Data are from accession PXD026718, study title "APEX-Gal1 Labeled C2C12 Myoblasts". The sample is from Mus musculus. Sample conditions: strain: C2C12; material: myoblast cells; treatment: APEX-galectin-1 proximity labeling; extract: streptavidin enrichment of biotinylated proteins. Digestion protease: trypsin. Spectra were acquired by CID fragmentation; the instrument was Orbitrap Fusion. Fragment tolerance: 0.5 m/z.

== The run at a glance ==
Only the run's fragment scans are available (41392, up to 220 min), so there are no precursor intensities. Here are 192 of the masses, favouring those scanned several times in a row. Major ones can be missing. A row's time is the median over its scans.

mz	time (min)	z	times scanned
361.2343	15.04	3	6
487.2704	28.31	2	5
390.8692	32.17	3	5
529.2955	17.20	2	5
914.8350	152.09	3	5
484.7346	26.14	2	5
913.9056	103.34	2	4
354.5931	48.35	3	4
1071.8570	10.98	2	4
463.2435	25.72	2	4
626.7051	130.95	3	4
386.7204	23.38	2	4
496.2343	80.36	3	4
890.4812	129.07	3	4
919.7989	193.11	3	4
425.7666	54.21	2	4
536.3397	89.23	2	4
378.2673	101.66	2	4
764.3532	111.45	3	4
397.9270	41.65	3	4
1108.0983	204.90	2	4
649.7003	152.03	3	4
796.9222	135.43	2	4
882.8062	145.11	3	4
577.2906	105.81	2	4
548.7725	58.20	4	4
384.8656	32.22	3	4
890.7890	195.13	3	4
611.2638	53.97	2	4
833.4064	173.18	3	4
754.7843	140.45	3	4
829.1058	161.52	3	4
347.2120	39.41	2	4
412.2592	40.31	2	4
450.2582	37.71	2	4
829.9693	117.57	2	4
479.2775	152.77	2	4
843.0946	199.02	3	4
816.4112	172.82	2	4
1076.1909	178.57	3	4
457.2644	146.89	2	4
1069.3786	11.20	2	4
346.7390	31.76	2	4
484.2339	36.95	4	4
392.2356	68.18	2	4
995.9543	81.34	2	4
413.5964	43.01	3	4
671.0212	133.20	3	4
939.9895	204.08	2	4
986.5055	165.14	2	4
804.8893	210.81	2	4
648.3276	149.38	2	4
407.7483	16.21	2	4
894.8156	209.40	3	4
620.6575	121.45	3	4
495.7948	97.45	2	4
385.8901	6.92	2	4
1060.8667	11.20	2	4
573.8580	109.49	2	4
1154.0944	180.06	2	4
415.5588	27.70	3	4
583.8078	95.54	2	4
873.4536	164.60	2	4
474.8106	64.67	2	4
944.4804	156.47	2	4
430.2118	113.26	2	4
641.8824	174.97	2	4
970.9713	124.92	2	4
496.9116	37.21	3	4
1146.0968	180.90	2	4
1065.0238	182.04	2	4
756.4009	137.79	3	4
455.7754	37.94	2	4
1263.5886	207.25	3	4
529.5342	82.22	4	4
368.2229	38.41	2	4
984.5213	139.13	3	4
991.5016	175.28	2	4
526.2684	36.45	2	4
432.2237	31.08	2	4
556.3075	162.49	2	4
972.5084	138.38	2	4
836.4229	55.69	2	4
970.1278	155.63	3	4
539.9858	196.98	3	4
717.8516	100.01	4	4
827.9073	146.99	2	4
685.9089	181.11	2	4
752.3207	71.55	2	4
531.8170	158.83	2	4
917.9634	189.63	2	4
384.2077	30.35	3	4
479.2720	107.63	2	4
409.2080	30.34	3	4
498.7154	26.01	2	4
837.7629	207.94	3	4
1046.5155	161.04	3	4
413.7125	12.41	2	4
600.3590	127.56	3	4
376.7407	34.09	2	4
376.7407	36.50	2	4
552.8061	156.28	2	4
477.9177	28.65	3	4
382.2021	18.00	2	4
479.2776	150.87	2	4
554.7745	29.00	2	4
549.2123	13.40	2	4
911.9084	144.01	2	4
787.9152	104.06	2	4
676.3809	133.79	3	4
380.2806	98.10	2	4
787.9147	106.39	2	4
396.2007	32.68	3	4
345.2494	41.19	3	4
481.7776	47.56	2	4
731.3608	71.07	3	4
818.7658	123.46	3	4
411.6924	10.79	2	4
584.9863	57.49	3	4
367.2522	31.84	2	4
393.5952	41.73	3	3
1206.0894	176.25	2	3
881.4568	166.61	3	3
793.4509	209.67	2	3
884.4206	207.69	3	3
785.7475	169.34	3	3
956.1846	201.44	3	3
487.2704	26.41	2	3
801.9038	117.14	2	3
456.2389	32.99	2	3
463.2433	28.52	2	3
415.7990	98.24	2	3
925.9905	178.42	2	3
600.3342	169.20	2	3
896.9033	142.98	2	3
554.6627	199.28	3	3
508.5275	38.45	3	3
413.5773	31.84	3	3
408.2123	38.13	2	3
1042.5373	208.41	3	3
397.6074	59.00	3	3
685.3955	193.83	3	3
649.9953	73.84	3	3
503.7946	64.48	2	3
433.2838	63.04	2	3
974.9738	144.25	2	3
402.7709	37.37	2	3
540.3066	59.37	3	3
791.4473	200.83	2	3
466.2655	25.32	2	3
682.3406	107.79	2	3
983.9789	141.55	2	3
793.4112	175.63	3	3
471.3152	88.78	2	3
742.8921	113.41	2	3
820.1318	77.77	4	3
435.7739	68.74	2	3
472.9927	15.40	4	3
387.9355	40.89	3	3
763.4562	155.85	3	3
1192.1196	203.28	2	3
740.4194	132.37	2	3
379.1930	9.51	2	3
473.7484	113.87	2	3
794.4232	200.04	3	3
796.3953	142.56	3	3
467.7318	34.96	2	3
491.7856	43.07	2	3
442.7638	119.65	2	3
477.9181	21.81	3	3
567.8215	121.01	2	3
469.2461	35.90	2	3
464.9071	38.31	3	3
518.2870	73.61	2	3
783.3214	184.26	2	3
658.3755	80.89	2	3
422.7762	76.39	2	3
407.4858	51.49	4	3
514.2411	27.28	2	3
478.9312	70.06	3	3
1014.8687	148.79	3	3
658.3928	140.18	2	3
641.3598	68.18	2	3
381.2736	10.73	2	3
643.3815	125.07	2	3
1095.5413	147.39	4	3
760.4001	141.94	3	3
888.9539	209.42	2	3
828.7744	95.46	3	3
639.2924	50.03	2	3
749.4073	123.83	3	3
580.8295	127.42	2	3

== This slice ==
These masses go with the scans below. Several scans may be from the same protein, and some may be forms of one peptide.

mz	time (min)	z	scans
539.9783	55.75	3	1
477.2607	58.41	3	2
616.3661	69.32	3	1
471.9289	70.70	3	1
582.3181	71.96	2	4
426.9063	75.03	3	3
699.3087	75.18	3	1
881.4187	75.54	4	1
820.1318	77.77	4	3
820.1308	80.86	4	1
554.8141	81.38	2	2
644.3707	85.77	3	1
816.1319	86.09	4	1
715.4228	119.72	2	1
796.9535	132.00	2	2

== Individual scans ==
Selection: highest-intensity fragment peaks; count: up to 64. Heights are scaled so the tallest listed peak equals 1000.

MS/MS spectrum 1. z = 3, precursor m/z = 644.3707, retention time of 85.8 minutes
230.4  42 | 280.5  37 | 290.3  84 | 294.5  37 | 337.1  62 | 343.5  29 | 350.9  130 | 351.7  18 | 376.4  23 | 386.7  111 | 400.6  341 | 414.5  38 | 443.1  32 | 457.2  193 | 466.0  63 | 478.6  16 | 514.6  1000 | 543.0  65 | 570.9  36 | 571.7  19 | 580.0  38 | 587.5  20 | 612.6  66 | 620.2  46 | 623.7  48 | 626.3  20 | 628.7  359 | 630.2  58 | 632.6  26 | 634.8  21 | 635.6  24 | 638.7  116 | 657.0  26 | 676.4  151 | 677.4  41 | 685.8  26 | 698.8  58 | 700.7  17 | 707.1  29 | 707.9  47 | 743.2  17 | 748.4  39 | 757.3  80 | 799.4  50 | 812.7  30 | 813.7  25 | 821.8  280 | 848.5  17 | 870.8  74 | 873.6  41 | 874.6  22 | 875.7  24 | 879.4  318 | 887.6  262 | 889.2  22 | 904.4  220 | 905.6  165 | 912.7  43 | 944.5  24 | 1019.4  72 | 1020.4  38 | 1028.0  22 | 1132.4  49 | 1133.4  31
Fragment annotation: y_2 (290.3) | y_6 (676.4) | y_9 (904.4) | y_10 (1019.4) | y_11 (1132.4) | b_2(2+) (350.9) | b_3 (799.4) | b_3(2+) (400.6) | b_4 (912.7) | b_4(2+) (457.2) | b_5(2+) (514.6) | b_8(2+) (628.7) | b_9(2+) (657.0) | b_12(2+) (821.8) | b_13(2+) (879.4) | y_7-H2O(2+) (386.7) | parent-H2O(3+) (638.7) | y_6+i (677.4) | y_10+i (1020.4) | y_11+i (1133.4)
Top candidate: (+229.16)-K(+229.16)LVIN(+0.98)GGNGTVEDR, probability 80%; else (+229.16)-K(+229.16)LVINGGN(+0.98)GTVEDR, probability 20%
Too few site-determining ions to place the modification firmly.

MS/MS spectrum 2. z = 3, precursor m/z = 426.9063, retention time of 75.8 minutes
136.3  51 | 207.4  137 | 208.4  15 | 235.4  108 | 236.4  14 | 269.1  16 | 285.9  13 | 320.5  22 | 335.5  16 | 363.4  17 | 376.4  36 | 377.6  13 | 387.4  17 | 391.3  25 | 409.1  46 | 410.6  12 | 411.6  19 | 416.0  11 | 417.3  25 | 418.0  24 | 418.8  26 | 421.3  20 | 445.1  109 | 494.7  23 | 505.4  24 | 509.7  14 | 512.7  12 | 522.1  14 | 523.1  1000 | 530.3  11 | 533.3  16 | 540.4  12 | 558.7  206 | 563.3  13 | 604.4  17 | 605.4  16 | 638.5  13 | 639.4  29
Fragment annotation: y_1 (376.4) | y_2 (505.4) | y_5(2+) (445.1) | y_6(2+) (494.7) | y_7(2+) (523.1) | y_8(2+) (558.7) | b_2 (235.4) | b_4 (391.3) | a_2 (207.4) | y_1+i (377.6)
Top candidate: YAGVFHVEK(+229.16), probability 99%

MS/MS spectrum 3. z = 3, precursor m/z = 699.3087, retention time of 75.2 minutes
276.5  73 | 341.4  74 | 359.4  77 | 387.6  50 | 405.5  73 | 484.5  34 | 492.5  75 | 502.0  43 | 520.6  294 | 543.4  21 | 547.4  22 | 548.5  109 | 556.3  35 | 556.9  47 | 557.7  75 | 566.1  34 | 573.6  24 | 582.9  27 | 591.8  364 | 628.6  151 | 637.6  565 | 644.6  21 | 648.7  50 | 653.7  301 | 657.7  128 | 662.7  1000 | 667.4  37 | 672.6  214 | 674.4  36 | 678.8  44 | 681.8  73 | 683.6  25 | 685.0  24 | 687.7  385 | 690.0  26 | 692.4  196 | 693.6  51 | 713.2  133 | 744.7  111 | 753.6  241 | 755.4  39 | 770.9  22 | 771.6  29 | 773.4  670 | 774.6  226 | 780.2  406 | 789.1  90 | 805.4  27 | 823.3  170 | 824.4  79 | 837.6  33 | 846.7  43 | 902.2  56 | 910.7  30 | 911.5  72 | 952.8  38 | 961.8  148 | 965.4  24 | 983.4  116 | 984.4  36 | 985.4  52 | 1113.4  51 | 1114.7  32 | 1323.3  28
Fragment annotation: y_2 (276.5) | y_3 (405.5) | y_4 (520.6) | y_6 (692.4) | y_7 (823.3) | y_8 (983.4) | y_8(2+) (492.5) | y_9(2+) (556.3) | y_11(2+) (662.7) | y_12(2+) (713.2) | b_1 (359.4) | b_3 (543.4) | b_4 (672.6) | b_5 (773.4) | b_9(2+) (637.6) | b_11(2+) (753.6) | b_12(2+) (789.1) | b_13(2+) (846.7) | b_15(2+) (961.8) | y_6-H2O (674.4) | y_7-H2O (805.4) | b_8-H2O(2+) (548.5) | b_9-H2O(2+) (628.6) | b_11-H2O(2+) (744.7) | b_12-H2O(2+) (780.2) | b_5+i (774.6) | y_7+i (824.4) | y_8+i (984.4)
Top candidate: (+229.16)-EPSETPDQC(+57.02)MTADETR, probability 99%

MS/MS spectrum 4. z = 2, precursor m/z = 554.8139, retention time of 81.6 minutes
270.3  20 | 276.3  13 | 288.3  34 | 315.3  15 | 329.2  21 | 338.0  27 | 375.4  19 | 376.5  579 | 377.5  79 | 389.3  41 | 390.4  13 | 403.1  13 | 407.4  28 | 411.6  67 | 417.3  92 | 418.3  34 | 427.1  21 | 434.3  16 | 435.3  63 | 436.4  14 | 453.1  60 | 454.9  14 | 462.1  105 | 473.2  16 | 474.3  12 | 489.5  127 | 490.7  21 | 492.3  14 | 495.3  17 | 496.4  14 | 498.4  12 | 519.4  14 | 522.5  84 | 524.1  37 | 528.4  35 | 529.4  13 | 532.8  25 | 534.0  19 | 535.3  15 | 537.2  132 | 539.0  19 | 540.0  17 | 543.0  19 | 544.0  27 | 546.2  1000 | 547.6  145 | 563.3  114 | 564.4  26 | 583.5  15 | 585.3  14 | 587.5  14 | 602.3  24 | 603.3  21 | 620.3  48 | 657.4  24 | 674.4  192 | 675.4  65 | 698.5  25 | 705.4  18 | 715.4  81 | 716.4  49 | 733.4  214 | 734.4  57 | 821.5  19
Fragment annotation: y_1 (376.5) | y_2 (489.5) | y_4 (674.4) | y_6(2+) (462.1) | b_3 (288.3) | b_4 (435.3) | b_5 (563.3) | b_6 (620.3) | b_7 (733.4) | y_3-H2O (528.4) | b_3-H2O (270.3) | b_4-H2O (417.3) | b_6-H2O (602.3) | b_7-H2O (715.4) | parent-H2O(2+) (546.2) | y_1+i (377.5) | b_4-H2O+i (418.3) | b_4+i (436.4) | y_2+i (490.7) | b_5+i (564.4) | y_4+i (675.4) | b_7+i (734.4)
Top candidate: ADTFQGLK(+229.16), probability 99%

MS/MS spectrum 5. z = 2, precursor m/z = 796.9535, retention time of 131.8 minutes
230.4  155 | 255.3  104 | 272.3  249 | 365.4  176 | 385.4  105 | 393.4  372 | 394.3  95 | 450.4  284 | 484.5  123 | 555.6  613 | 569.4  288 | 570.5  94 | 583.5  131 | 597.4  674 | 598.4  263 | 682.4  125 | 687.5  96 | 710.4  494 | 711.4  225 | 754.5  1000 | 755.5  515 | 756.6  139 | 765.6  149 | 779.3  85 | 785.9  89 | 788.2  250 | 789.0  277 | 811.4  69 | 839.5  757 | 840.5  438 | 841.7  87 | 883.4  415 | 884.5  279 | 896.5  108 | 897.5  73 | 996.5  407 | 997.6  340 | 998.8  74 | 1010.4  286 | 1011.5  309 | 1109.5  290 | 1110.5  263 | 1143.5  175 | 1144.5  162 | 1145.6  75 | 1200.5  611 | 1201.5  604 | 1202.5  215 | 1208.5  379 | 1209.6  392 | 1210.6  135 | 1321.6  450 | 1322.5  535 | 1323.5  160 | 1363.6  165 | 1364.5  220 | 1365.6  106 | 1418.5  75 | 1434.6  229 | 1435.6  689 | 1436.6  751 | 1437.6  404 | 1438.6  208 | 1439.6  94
Fragment annotation: y_2 (272.3) | y_3 (385.4) | y_4 (484.5) | y_5 (583.5) | y_7 (754.5) | y_8 (883.4) | y_9 (996.5) | y_10 (1143.5) | y_11 (1200.5) | b_1 (393.4) | b_2 (450.4) | b_3 (597.4) | b_4 (710.4) | b_5 (839.5) | b_6 (896.5) | b_7 (1010.4) | b_8 (1109.5) | b_9 (1208.5) | b_10 (1321.6) | b_11 (1418.5) | a_3 (569.4) | a_4 (682.4) | a_5 (811.4) | parent-H2O(2+) (788.2) | b_1+i (394.3) | b_3+i (598.4) | b_4+i (711.4) | y_7+i (755.5) | b_5+i (840.5) | y_8+i (884.5) | b_6+i (897.5)
Top candidate: (+229.16)-YGFIEGNVVIPR, probability 99%

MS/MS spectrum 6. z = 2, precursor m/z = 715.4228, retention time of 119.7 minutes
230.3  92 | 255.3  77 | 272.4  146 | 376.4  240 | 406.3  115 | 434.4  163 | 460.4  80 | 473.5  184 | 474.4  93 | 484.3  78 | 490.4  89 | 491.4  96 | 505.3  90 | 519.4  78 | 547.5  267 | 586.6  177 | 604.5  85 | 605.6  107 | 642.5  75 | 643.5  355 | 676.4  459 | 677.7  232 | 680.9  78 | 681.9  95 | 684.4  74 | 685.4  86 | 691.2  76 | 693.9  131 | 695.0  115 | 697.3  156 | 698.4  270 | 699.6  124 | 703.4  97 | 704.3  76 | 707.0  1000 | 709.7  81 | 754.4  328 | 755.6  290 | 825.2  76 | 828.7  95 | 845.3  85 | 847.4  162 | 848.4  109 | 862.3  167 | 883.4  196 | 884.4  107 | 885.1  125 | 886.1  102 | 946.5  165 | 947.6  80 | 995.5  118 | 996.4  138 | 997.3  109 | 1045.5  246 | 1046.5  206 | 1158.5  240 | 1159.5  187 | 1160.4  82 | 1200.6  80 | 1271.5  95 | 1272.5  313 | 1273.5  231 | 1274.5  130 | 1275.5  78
Compared with scan 5, this peptide measures about 163.06 Da lighter. Recurring here: scan 5's y_4, y_7, y_8 and y_9. Shifted by that mass: scan 5's b_3 to 434.4 (b_2 here), b_4 to 547.5 (b_3 here), b_5 to 676.4 (b_4 here), b_7 to 847.4 (b_6 here), b_8 to 946.5 (b_7 here).
Fragment annotation: y_4 (484.3) | y_6 (697.3) | y_7 (754.4) | y_8 (883.4) | y_9 (996.4) | b_2 (434.4) | b_3 (547.5) | b_4 (676.4) | b_6 (847.4) | b_7 (946.5) | b_8 (1045.5) | b_9 (1158.5) | y_2-NH3 (255.3) | a_2 (406.3) | a_3 (519.4) | b_6+i (848.4) | y_8+i (884.4) | b_7+i (947.6) | y_9+i (997.3) | b_8+i (1046.5) | b_9+i (1159.5)
Top candidate: (+229.16)-GFIEGNVVIPR, probability 99%

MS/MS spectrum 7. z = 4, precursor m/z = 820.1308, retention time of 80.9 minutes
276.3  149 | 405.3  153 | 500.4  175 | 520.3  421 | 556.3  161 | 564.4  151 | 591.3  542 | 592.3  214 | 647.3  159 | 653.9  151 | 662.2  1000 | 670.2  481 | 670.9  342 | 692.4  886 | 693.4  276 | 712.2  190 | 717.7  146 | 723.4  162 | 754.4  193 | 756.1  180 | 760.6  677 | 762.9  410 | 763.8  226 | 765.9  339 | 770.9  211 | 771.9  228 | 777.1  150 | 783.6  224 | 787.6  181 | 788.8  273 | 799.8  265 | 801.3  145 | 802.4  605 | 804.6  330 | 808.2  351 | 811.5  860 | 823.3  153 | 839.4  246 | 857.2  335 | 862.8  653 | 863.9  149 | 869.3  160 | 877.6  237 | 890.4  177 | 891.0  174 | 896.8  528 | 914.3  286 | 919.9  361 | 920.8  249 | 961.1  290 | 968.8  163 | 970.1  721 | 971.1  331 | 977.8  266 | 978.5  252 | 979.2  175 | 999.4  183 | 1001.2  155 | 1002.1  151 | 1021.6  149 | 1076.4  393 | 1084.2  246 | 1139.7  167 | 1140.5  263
Against scan 3, the neutral mass is about 1181.59 Da heavier. Recurring here: scan 3's y_2, y_3, y_4 and y_6.
Fragment annotation: y_2 (276.3) | y_3 (405.3) | y_4 (520.3) | y_5 (591.3) | y_6 (692.4) | y_7 (839.4) | y_8 (999.4) | y_8(2+) (500.4) | y_15(2+) (877.6) | b_11(2+) (762.9) | b_12(2+) (811.5) | b_14(2+) (919.9) | b_15(2+) (970.1) | b_15(3+) (647.3) | b_17(2+) (1076.4) | b_18(2+) (1140.5) | b_18(3+) (760.6) | b_20(3+) (862.8) | b_21(3+) (896.8) | b_15-H2O(2+) (961.1) | y_24(3+) or b_9-NH3 (1021.6) | y_5+i (592.3) | y_6+i (693.4)
Top candidate: SQEMVHLVNK(+229.16)EPSETPDQC(+57.02)M(+15.99)TADETR, probability 98%

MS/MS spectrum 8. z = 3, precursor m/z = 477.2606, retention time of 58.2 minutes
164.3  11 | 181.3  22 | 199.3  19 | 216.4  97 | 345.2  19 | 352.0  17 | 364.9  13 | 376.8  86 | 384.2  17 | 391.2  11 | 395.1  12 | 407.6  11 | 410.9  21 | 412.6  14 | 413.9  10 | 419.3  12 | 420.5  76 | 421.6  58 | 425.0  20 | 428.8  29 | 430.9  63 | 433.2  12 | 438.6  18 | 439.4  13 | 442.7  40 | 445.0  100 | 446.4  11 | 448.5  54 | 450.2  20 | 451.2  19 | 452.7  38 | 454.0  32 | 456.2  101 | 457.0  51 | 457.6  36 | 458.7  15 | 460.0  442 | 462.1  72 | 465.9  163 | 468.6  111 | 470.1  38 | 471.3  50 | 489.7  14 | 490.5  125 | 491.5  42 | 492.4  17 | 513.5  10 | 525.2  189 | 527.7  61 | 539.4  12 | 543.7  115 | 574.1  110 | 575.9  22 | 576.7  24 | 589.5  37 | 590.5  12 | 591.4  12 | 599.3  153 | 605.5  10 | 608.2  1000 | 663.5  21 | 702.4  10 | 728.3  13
Fragment annotation: y_2 (490.5) | y_3 (589.5) | y_5(2+) (420.5) | y_6(2+) (470.1) | y_7(2+) (543.7) | y_8(2+) (608.2) | b_9(2+) (527.7) | y_8-H2O(2+) or y_8-NH3(2+) (599.3) | y_2+i (491.5) | y_3+i (590.5)
Top candidate: SQEM(+15.99)VHLVNK(+229.16), probability 99%

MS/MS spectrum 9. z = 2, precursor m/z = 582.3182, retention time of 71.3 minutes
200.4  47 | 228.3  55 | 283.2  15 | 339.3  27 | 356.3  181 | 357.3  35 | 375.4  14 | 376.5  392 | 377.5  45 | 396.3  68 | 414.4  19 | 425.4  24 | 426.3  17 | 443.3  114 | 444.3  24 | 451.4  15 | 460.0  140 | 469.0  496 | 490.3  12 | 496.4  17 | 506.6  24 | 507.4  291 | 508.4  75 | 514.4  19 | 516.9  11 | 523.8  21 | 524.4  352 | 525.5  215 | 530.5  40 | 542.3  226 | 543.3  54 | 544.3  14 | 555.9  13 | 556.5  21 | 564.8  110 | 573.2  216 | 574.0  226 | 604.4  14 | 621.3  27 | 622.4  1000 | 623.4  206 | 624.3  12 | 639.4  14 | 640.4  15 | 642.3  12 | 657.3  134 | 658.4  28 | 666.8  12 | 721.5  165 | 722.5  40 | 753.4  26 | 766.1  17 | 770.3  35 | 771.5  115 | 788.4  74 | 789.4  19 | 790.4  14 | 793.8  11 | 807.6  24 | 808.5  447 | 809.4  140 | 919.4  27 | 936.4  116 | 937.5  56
Fragment annotation: y_1 (376.5) | y_2 (507.4) | y_3 (622.4) | y_4 (721.5) | y_5 (808.5) | y_6 (936.4) | y_6(2+) (469.0) | b_2 (228.3) | b_3 (356.3) | b_4 (443.3) | b_5 (542.3) | b_6 (657.3) | b_7 (788.4) | y_6-H2O(2+) (460.0) | b_3-NH3 (339.3) | b_4-H2O (425.4) | b_5-H2O (524.4) | parent-H2O(2+) (573.2) | b_3+i (357.3) | y_1+i (377.5) | b_4+i (444.3) | y_2+i (508.4) | b_5+i (543.3) | y_3+i (623.4) | b_6+i (658.4) | y_4+i (722.5) | b_7+i (789.4) | y_5+i (809.4) | y_6+i (937.5)
Top candidate: NLQSVDMK(+229.16), probability 99%

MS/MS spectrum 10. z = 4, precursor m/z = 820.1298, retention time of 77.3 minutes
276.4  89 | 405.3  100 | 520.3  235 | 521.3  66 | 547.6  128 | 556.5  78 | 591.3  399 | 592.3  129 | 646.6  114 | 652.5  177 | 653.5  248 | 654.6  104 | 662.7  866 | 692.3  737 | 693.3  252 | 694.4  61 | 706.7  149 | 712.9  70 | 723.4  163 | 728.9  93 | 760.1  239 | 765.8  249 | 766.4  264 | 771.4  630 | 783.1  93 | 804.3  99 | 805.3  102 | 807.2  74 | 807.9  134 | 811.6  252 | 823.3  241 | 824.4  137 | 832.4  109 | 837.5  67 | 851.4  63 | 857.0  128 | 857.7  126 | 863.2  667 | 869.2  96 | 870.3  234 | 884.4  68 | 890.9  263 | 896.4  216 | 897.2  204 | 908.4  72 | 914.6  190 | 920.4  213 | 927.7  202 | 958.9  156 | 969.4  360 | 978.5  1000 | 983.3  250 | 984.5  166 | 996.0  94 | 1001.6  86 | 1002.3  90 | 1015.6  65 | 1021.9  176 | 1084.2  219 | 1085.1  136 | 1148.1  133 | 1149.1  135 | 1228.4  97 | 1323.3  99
The same precursor as scan 7, but 4 min earlier. A modification may sit on another residue here, which would move the fragments between the two sites. The peaks in common include that scan's y_3, y_4 and y_6.
Fragment annotation: y_3 (405.3) | y_4 (520.3) | y_6 (692.3) | y_7 (823.3) | y_9(2+) (556.5) | y_11(2+) (662.7) | y_12(2+) (712.9) | y_15(2+) (869.2) | b_11(2+) (771.4) | b_13(2+) (863.2) | b_14(2+) (927.7) | b_17(2+) (1084.2) | b_17(3+) (723.4) | b_18(2+) (1148.1) | b_19(2+) (1228.4) | b_22(3+) (920.4) | y_7-H2O (805.3) | y_5 or b_5 (591.3) | y_21(3+) or b_21(3+) (896.4) | b_15-H2O(2+) or b_15-NH3(2+) (969.4) | b_15(2+) or y_23(3+) (978.5) | y_4+i (521.3) | y_6+i (693.3)
Top candidate: SQEM(+15.99)VHLVNK(+229.16)EPSETPDQC(+57.02)MTADETR, probability 98%

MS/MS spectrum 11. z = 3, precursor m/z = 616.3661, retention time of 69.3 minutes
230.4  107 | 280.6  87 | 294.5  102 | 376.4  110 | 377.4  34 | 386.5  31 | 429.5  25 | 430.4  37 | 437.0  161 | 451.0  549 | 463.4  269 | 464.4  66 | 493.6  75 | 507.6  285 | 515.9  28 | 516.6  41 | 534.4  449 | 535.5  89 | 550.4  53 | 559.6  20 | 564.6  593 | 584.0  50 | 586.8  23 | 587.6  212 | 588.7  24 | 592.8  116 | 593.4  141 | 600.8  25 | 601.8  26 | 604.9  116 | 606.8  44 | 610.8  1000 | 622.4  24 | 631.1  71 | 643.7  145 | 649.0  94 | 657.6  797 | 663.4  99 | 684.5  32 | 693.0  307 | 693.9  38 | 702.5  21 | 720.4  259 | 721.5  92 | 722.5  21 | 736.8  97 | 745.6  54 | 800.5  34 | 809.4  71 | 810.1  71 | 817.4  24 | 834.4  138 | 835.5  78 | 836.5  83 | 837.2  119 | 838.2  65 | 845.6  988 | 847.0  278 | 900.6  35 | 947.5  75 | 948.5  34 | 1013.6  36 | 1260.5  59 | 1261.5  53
Fragment annotation: y_1 (376.4) | y_2 (463.4) | y_3 (534.4) | y_4 (663.4) | y_5 (720.4) | y_6 (834.4) | y_7 (947.5) | y_10(2+) (631.1) | b_1 (587.6) | b_1(2+) (294.5) | b_2 (684.5) | b_3(2+) (386.5) | b_4 (900.6) | b_4(2+) (451.0) | b_5 (1013.6) | b_5(2+) (507.6) | b_6(2+) (564.6) | b_7(2+) (592.8) | b_8(2+) (657.6) | b_9(2+) (693.0) | b_10(2+) (736.8) | y_3-H2O (516.6) | y_5-H2O (702.5) | b_7-H2O(2+) (584.0) | a_1 (559.6) | parent-H2O(3+) (610.8) | y_1+i (377.4) | y_2+i (464.4) | y_3+i (535.5) | b_1+i (588.7) | y_5+i (721.5) | y_6+i (835.5) | y_7+i (948.5)
Top candidate: (+229.16)-K(+229.16)PSELNGEASK(+229.16), probability 99%

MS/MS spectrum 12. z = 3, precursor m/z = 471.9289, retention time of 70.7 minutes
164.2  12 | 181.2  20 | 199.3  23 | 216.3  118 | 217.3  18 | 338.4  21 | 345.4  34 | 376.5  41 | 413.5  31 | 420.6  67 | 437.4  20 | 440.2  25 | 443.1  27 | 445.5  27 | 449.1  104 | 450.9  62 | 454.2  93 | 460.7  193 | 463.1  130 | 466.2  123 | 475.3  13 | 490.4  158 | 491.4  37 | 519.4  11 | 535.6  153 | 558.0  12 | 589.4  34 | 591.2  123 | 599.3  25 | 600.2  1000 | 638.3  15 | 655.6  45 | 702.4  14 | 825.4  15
Against scan 8, the neutral mass is about 16.00 Da lighter. Shared peaks include scan 8's y_2 and y_5(2+). Shifted by that mass, divided by the ion's charge: that scan's y_7(2+) to 535.6, y_8(2+) to 600.2.
Fragment annotation: y_1 (376.5) | y_2 (490.4) | y_5(2+) (420.6) | y_7(2+) (535.6) | y_8(2+) (600.2) | y_9(3+) (443.1) | b_2 (216.3) | b_3 (345.4) | b_7(2+) (413.5) | b_8(2+) (463.1) | y_8-H2O(2+) (591.2) | b_2-NH3 (199.3) | b_8-H2O(2+) (454.2) | parent-H2O(3+) (466.2) | y_2+i (491.4)
Top candidate: SQEMVHLVNK(+229.16), probability 99%

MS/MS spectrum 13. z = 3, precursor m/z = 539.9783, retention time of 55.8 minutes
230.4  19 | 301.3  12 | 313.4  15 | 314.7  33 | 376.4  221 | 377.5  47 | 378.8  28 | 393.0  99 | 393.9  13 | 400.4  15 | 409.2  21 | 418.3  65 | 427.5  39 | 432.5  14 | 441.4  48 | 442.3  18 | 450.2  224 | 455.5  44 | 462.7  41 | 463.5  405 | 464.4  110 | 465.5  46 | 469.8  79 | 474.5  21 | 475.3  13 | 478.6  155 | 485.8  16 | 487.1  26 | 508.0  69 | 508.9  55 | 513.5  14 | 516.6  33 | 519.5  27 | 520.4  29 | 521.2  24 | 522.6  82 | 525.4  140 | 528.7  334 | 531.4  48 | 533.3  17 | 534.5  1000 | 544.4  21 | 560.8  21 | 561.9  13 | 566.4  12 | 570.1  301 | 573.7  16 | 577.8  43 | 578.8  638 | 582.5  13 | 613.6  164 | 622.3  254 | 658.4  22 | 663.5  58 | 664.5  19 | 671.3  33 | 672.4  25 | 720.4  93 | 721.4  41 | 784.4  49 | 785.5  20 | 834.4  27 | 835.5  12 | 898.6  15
Relative to scan 11, the neutral mass is about 229.16 Da lighter. The peaks in common include scan 11's y_1, y_2, y_3, y_4, y_5 and y_6. Shifted by that mass, divided by the ion's charge: that scan's b_2 to 455.5, b_5(2+) to 393.0, b_6(2+) to 450.2, b_7(2+) to 478.6, b_9(2+) to 578.8.
Fragment annotation: y_1 (376.4) | y_2 (463.5) | y_3 (534.5) | y_4 (663.5) | y_5 (720.4) | y_6 (834.4) | y_7(2+) (474.5) | b_2 (455.5) | b_5(2+) (393.0) | b_6(2+) (450.2) | b_7(2+) (478.6) | b_9(2+) (578.8) | b_3-NH3 (525.4) | a_2 (427.5) | b_10(2+) or y_10-H2O(2+) (622.3) | y_1+i (377.5) | y_2+i (464.4) | y_4+i (664.5) | y_5+i (721.4) | y_6+i (835.5)
Top candidate: K(+229.16)PSELNGEASK(+229.16), probability 85%; else (+229.16)-KPSELNGEASK(+229.16), probability 5%
Too few site-determining ions to place the modification firmly.

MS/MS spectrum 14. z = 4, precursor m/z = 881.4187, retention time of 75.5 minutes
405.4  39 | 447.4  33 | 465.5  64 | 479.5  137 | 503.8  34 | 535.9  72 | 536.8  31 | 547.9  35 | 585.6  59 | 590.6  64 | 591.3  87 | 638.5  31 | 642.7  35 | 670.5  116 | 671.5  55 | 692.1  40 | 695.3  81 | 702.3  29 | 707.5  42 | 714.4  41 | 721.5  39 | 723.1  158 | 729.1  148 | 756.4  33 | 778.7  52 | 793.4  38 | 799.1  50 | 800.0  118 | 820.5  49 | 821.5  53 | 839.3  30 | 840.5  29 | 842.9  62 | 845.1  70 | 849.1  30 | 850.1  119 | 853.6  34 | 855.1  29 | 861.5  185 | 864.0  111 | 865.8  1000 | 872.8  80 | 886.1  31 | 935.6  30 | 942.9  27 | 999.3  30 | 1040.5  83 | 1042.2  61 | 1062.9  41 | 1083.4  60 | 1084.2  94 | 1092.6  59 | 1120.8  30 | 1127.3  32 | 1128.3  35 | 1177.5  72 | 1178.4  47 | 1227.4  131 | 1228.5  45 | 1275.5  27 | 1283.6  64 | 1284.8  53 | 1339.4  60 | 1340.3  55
Against scan 7, this peptide measures about 245.15 Da heavier. The peaks in common include scan 7's y_5, y_6, y_7 and y_8. Shifted by that mass, divided by the ion's charge: scan 7's b_14(2+) to 1042.2, b_15(2+) to 1092.6.
Fragment annotation: y_5 (591.3) | y_6 (692.1) | y_7 (839.3) | y_8 (999.3) | y_9 (1127.3) | y_11 (1339.4) | y_11(2+) (670.5) | y_18(2+) (1177.5) | y_19(2+) (1227.4) | b_6(2+) (479.5) | b_14(2+) (1042.2) | b_14(3+) (695.3) | b_15(2+) (1092.6) | b_23(3+) (1040.5) | y_20-H2O(3+) (850.1) | y_11+i (1340.3)
Top candidate: (+229.16)-SQEM(+15.99)VHLVNK(+229.16)EPSETPDQC(+57.02)M(+15.99)TADETR, probability 99%

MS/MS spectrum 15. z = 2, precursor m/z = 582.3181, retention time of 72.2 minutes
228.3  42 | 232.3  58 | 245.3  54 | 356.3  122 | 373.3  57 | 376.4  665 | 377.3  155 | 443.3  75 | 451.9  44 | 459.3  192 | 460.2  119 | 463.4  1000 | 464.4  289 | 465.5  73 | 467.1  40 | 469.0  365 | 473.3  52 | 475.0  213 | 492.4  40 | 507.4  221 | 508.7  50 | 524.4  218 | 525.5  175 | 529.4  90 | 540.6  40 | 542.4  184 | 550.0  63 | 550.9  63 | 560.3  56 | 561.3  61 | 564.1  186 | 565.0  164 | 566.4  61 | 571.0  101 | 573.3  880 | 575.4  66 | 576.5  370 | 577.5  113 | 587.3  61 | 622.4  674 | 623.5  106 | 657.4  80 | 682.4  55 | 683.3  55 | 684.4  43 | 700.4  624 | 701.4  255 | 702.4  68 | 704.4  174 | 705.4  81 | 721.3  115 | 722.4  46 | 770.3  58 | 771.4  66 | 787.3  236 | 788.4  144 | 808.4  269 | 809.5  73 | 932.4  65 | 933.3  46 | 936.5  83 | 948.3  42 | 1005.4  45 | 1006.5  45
The same precursor as scan 9. Shared peaks include that scan's b_5, b_6, y_1, y_2, y_3, y_5, y_6 and y_6(2+).
Fragment annotation: y_1 (376.4) | y_2 (507.4) | y_3 (622.4) | y_5 (808.4) | y_6 (936.5) | y_6(2+) (469.0) | b_2 (228.3) | b_3 (356.3) | b_4 (443.3) | b_5 (542.4) | b_6 (657.4) | y_4-NH3 (704.4) | b_5-H2O (524.4) | b_7-NH3 (771.4) | parent-H2O(2+) (573.3) | y_1+i (377.3) | y_3+i (623.5) | y_4-NH3+i (705.4) | y_5+i (809.5)
Top candidate: NLQSVDMK(+229.16), probability 99%

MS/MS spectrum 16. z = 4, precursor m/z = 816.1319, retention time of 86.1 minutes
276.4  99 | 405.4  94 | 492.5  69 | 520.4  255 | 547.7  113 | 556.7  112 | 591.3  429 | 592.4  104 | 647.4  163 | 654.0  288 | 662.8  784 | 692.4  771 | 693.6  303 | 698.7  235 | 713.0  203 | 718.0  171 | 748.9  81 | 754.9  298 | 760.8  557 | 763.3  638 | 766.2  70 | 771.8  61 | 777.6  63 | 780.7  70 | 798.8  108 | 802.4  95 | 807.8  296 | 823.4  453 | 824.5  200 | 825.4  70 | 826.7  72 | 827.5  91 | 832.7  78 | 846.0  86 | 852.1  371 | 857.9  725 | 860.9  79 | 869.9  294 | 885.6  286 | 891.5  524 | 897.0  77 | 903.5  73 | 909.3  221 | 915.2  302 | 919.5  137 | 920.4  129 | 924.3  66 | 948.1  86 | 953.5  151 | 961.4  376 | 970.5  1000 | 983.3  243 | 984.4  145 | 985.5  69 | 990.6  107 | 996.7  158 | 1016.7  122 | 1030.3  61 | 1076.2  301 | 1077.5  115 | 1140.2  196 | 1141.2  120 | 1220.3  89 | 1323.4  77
Compared with scan 10, the neutral mass is about 15.99 Da lighter. Shared peaks include scan 10's y_3, y_6, y_7 and y_12(2+). Moved by the same mass, divided by the ion's charge: that scan's b_11(2+) to 763.3, b_14(2+) to 919.5, b_17(2+) to 1076.2, b_17(3+) to 718.0, b_18(2+) to 1140.2.
Fragment annotation: y_3 (405.4) | y_5 (591.3) | y_6 (692.4) | y_7 (823.4) | y_8 (983.3) | y_8(2+) (492.5) | y_12(2+) (713.0) | y_13(2+) (777.6) | b_10(2+) (698.7) | b_11(2+) (763.3) | b_14(2+) (919.5) | b_15(2+) (970.5) | b_15(3+) (647.4) | b_17(2+) (1076.2) | b_17(3+) (718.0) | b_18(2+) (1140.2) | b_18(3+) (760.8) | b_19(2+) (1220.3) | b_20(3+) (857.9) | b_21(3+) (891.5) | b_22(3+) (915.2) | b_13-H2O(2+) (846.0) | y_5+i (592.4) | y_7+i (824.5) | y_8+i (984.4)
Top candidate: SQEMVHLVNK(+229.16)EPSETPDQC(+57.02)MTADETR, probability 99%

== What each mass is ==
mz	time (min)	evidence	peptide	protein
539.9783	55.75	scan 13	K(+229.16)PSELNGEASK(+229.16) (site uncertain)	Cd44
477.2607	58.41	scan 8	SQEM(+15.99)VHLVNK(+229.16)	Cd44
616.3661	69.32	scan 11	(+229.16)-K(+229.16)PSELNGEASK(+229.16)	Cd44
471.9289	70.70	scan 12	SQEMVHLVNK(+229.16)	Cd44
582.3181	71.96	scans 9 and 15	NLQSVDMK(+229.16)	Cd44
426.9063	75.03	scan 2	YAGVFHVEK(+229.16)	Cd44
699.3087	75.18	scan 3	(+229.16)-EPSETPDQC(+57.02)MTADETR	Cd44
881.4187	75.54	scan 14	(+229.16)-SQEM(+15.99)VHLVNK(+229.16)EPSETPDQC(+57.02)M(+15.99)TADETR	Cd44
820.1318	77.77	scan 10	SQEM(+15.99)VHLVNK(+229.16)EPSETPDQC(+57.02)MTADETR	Cd44
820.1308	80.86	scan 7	SQEMVHLVNK(+229.16)EPSETPDQC(+57.02)M(+15.99)TADETR	Cd44
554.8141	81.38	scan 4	ADTFQGLK(+229.16)	Prelp
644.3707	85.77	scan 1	(+229.16)-K(+229.16)LVIN(+0.98)GGNGTVEDR (site uncertain)	Cd44
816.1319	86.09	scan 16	SQEMVHLVNK(+229.16)EPSETPDQC(+57.02)MTADETR	Cd44
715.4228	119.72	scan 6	(+229.16)-GFIEGNVVIPR	Cd44
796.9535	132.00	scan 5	(+229.16)-YGFIEGNVVIPR	Cd44

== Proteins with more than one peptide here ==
- Scans 1, 2, 3, 5, 6, 7, 8, 9, 10, 11, 12, 13, 14, 15 and 16: 9 peptides of CD44 antigen (Cd44, P15379). These scans cover residues 32-40, 81-92 and 717-775 of its 778 residues.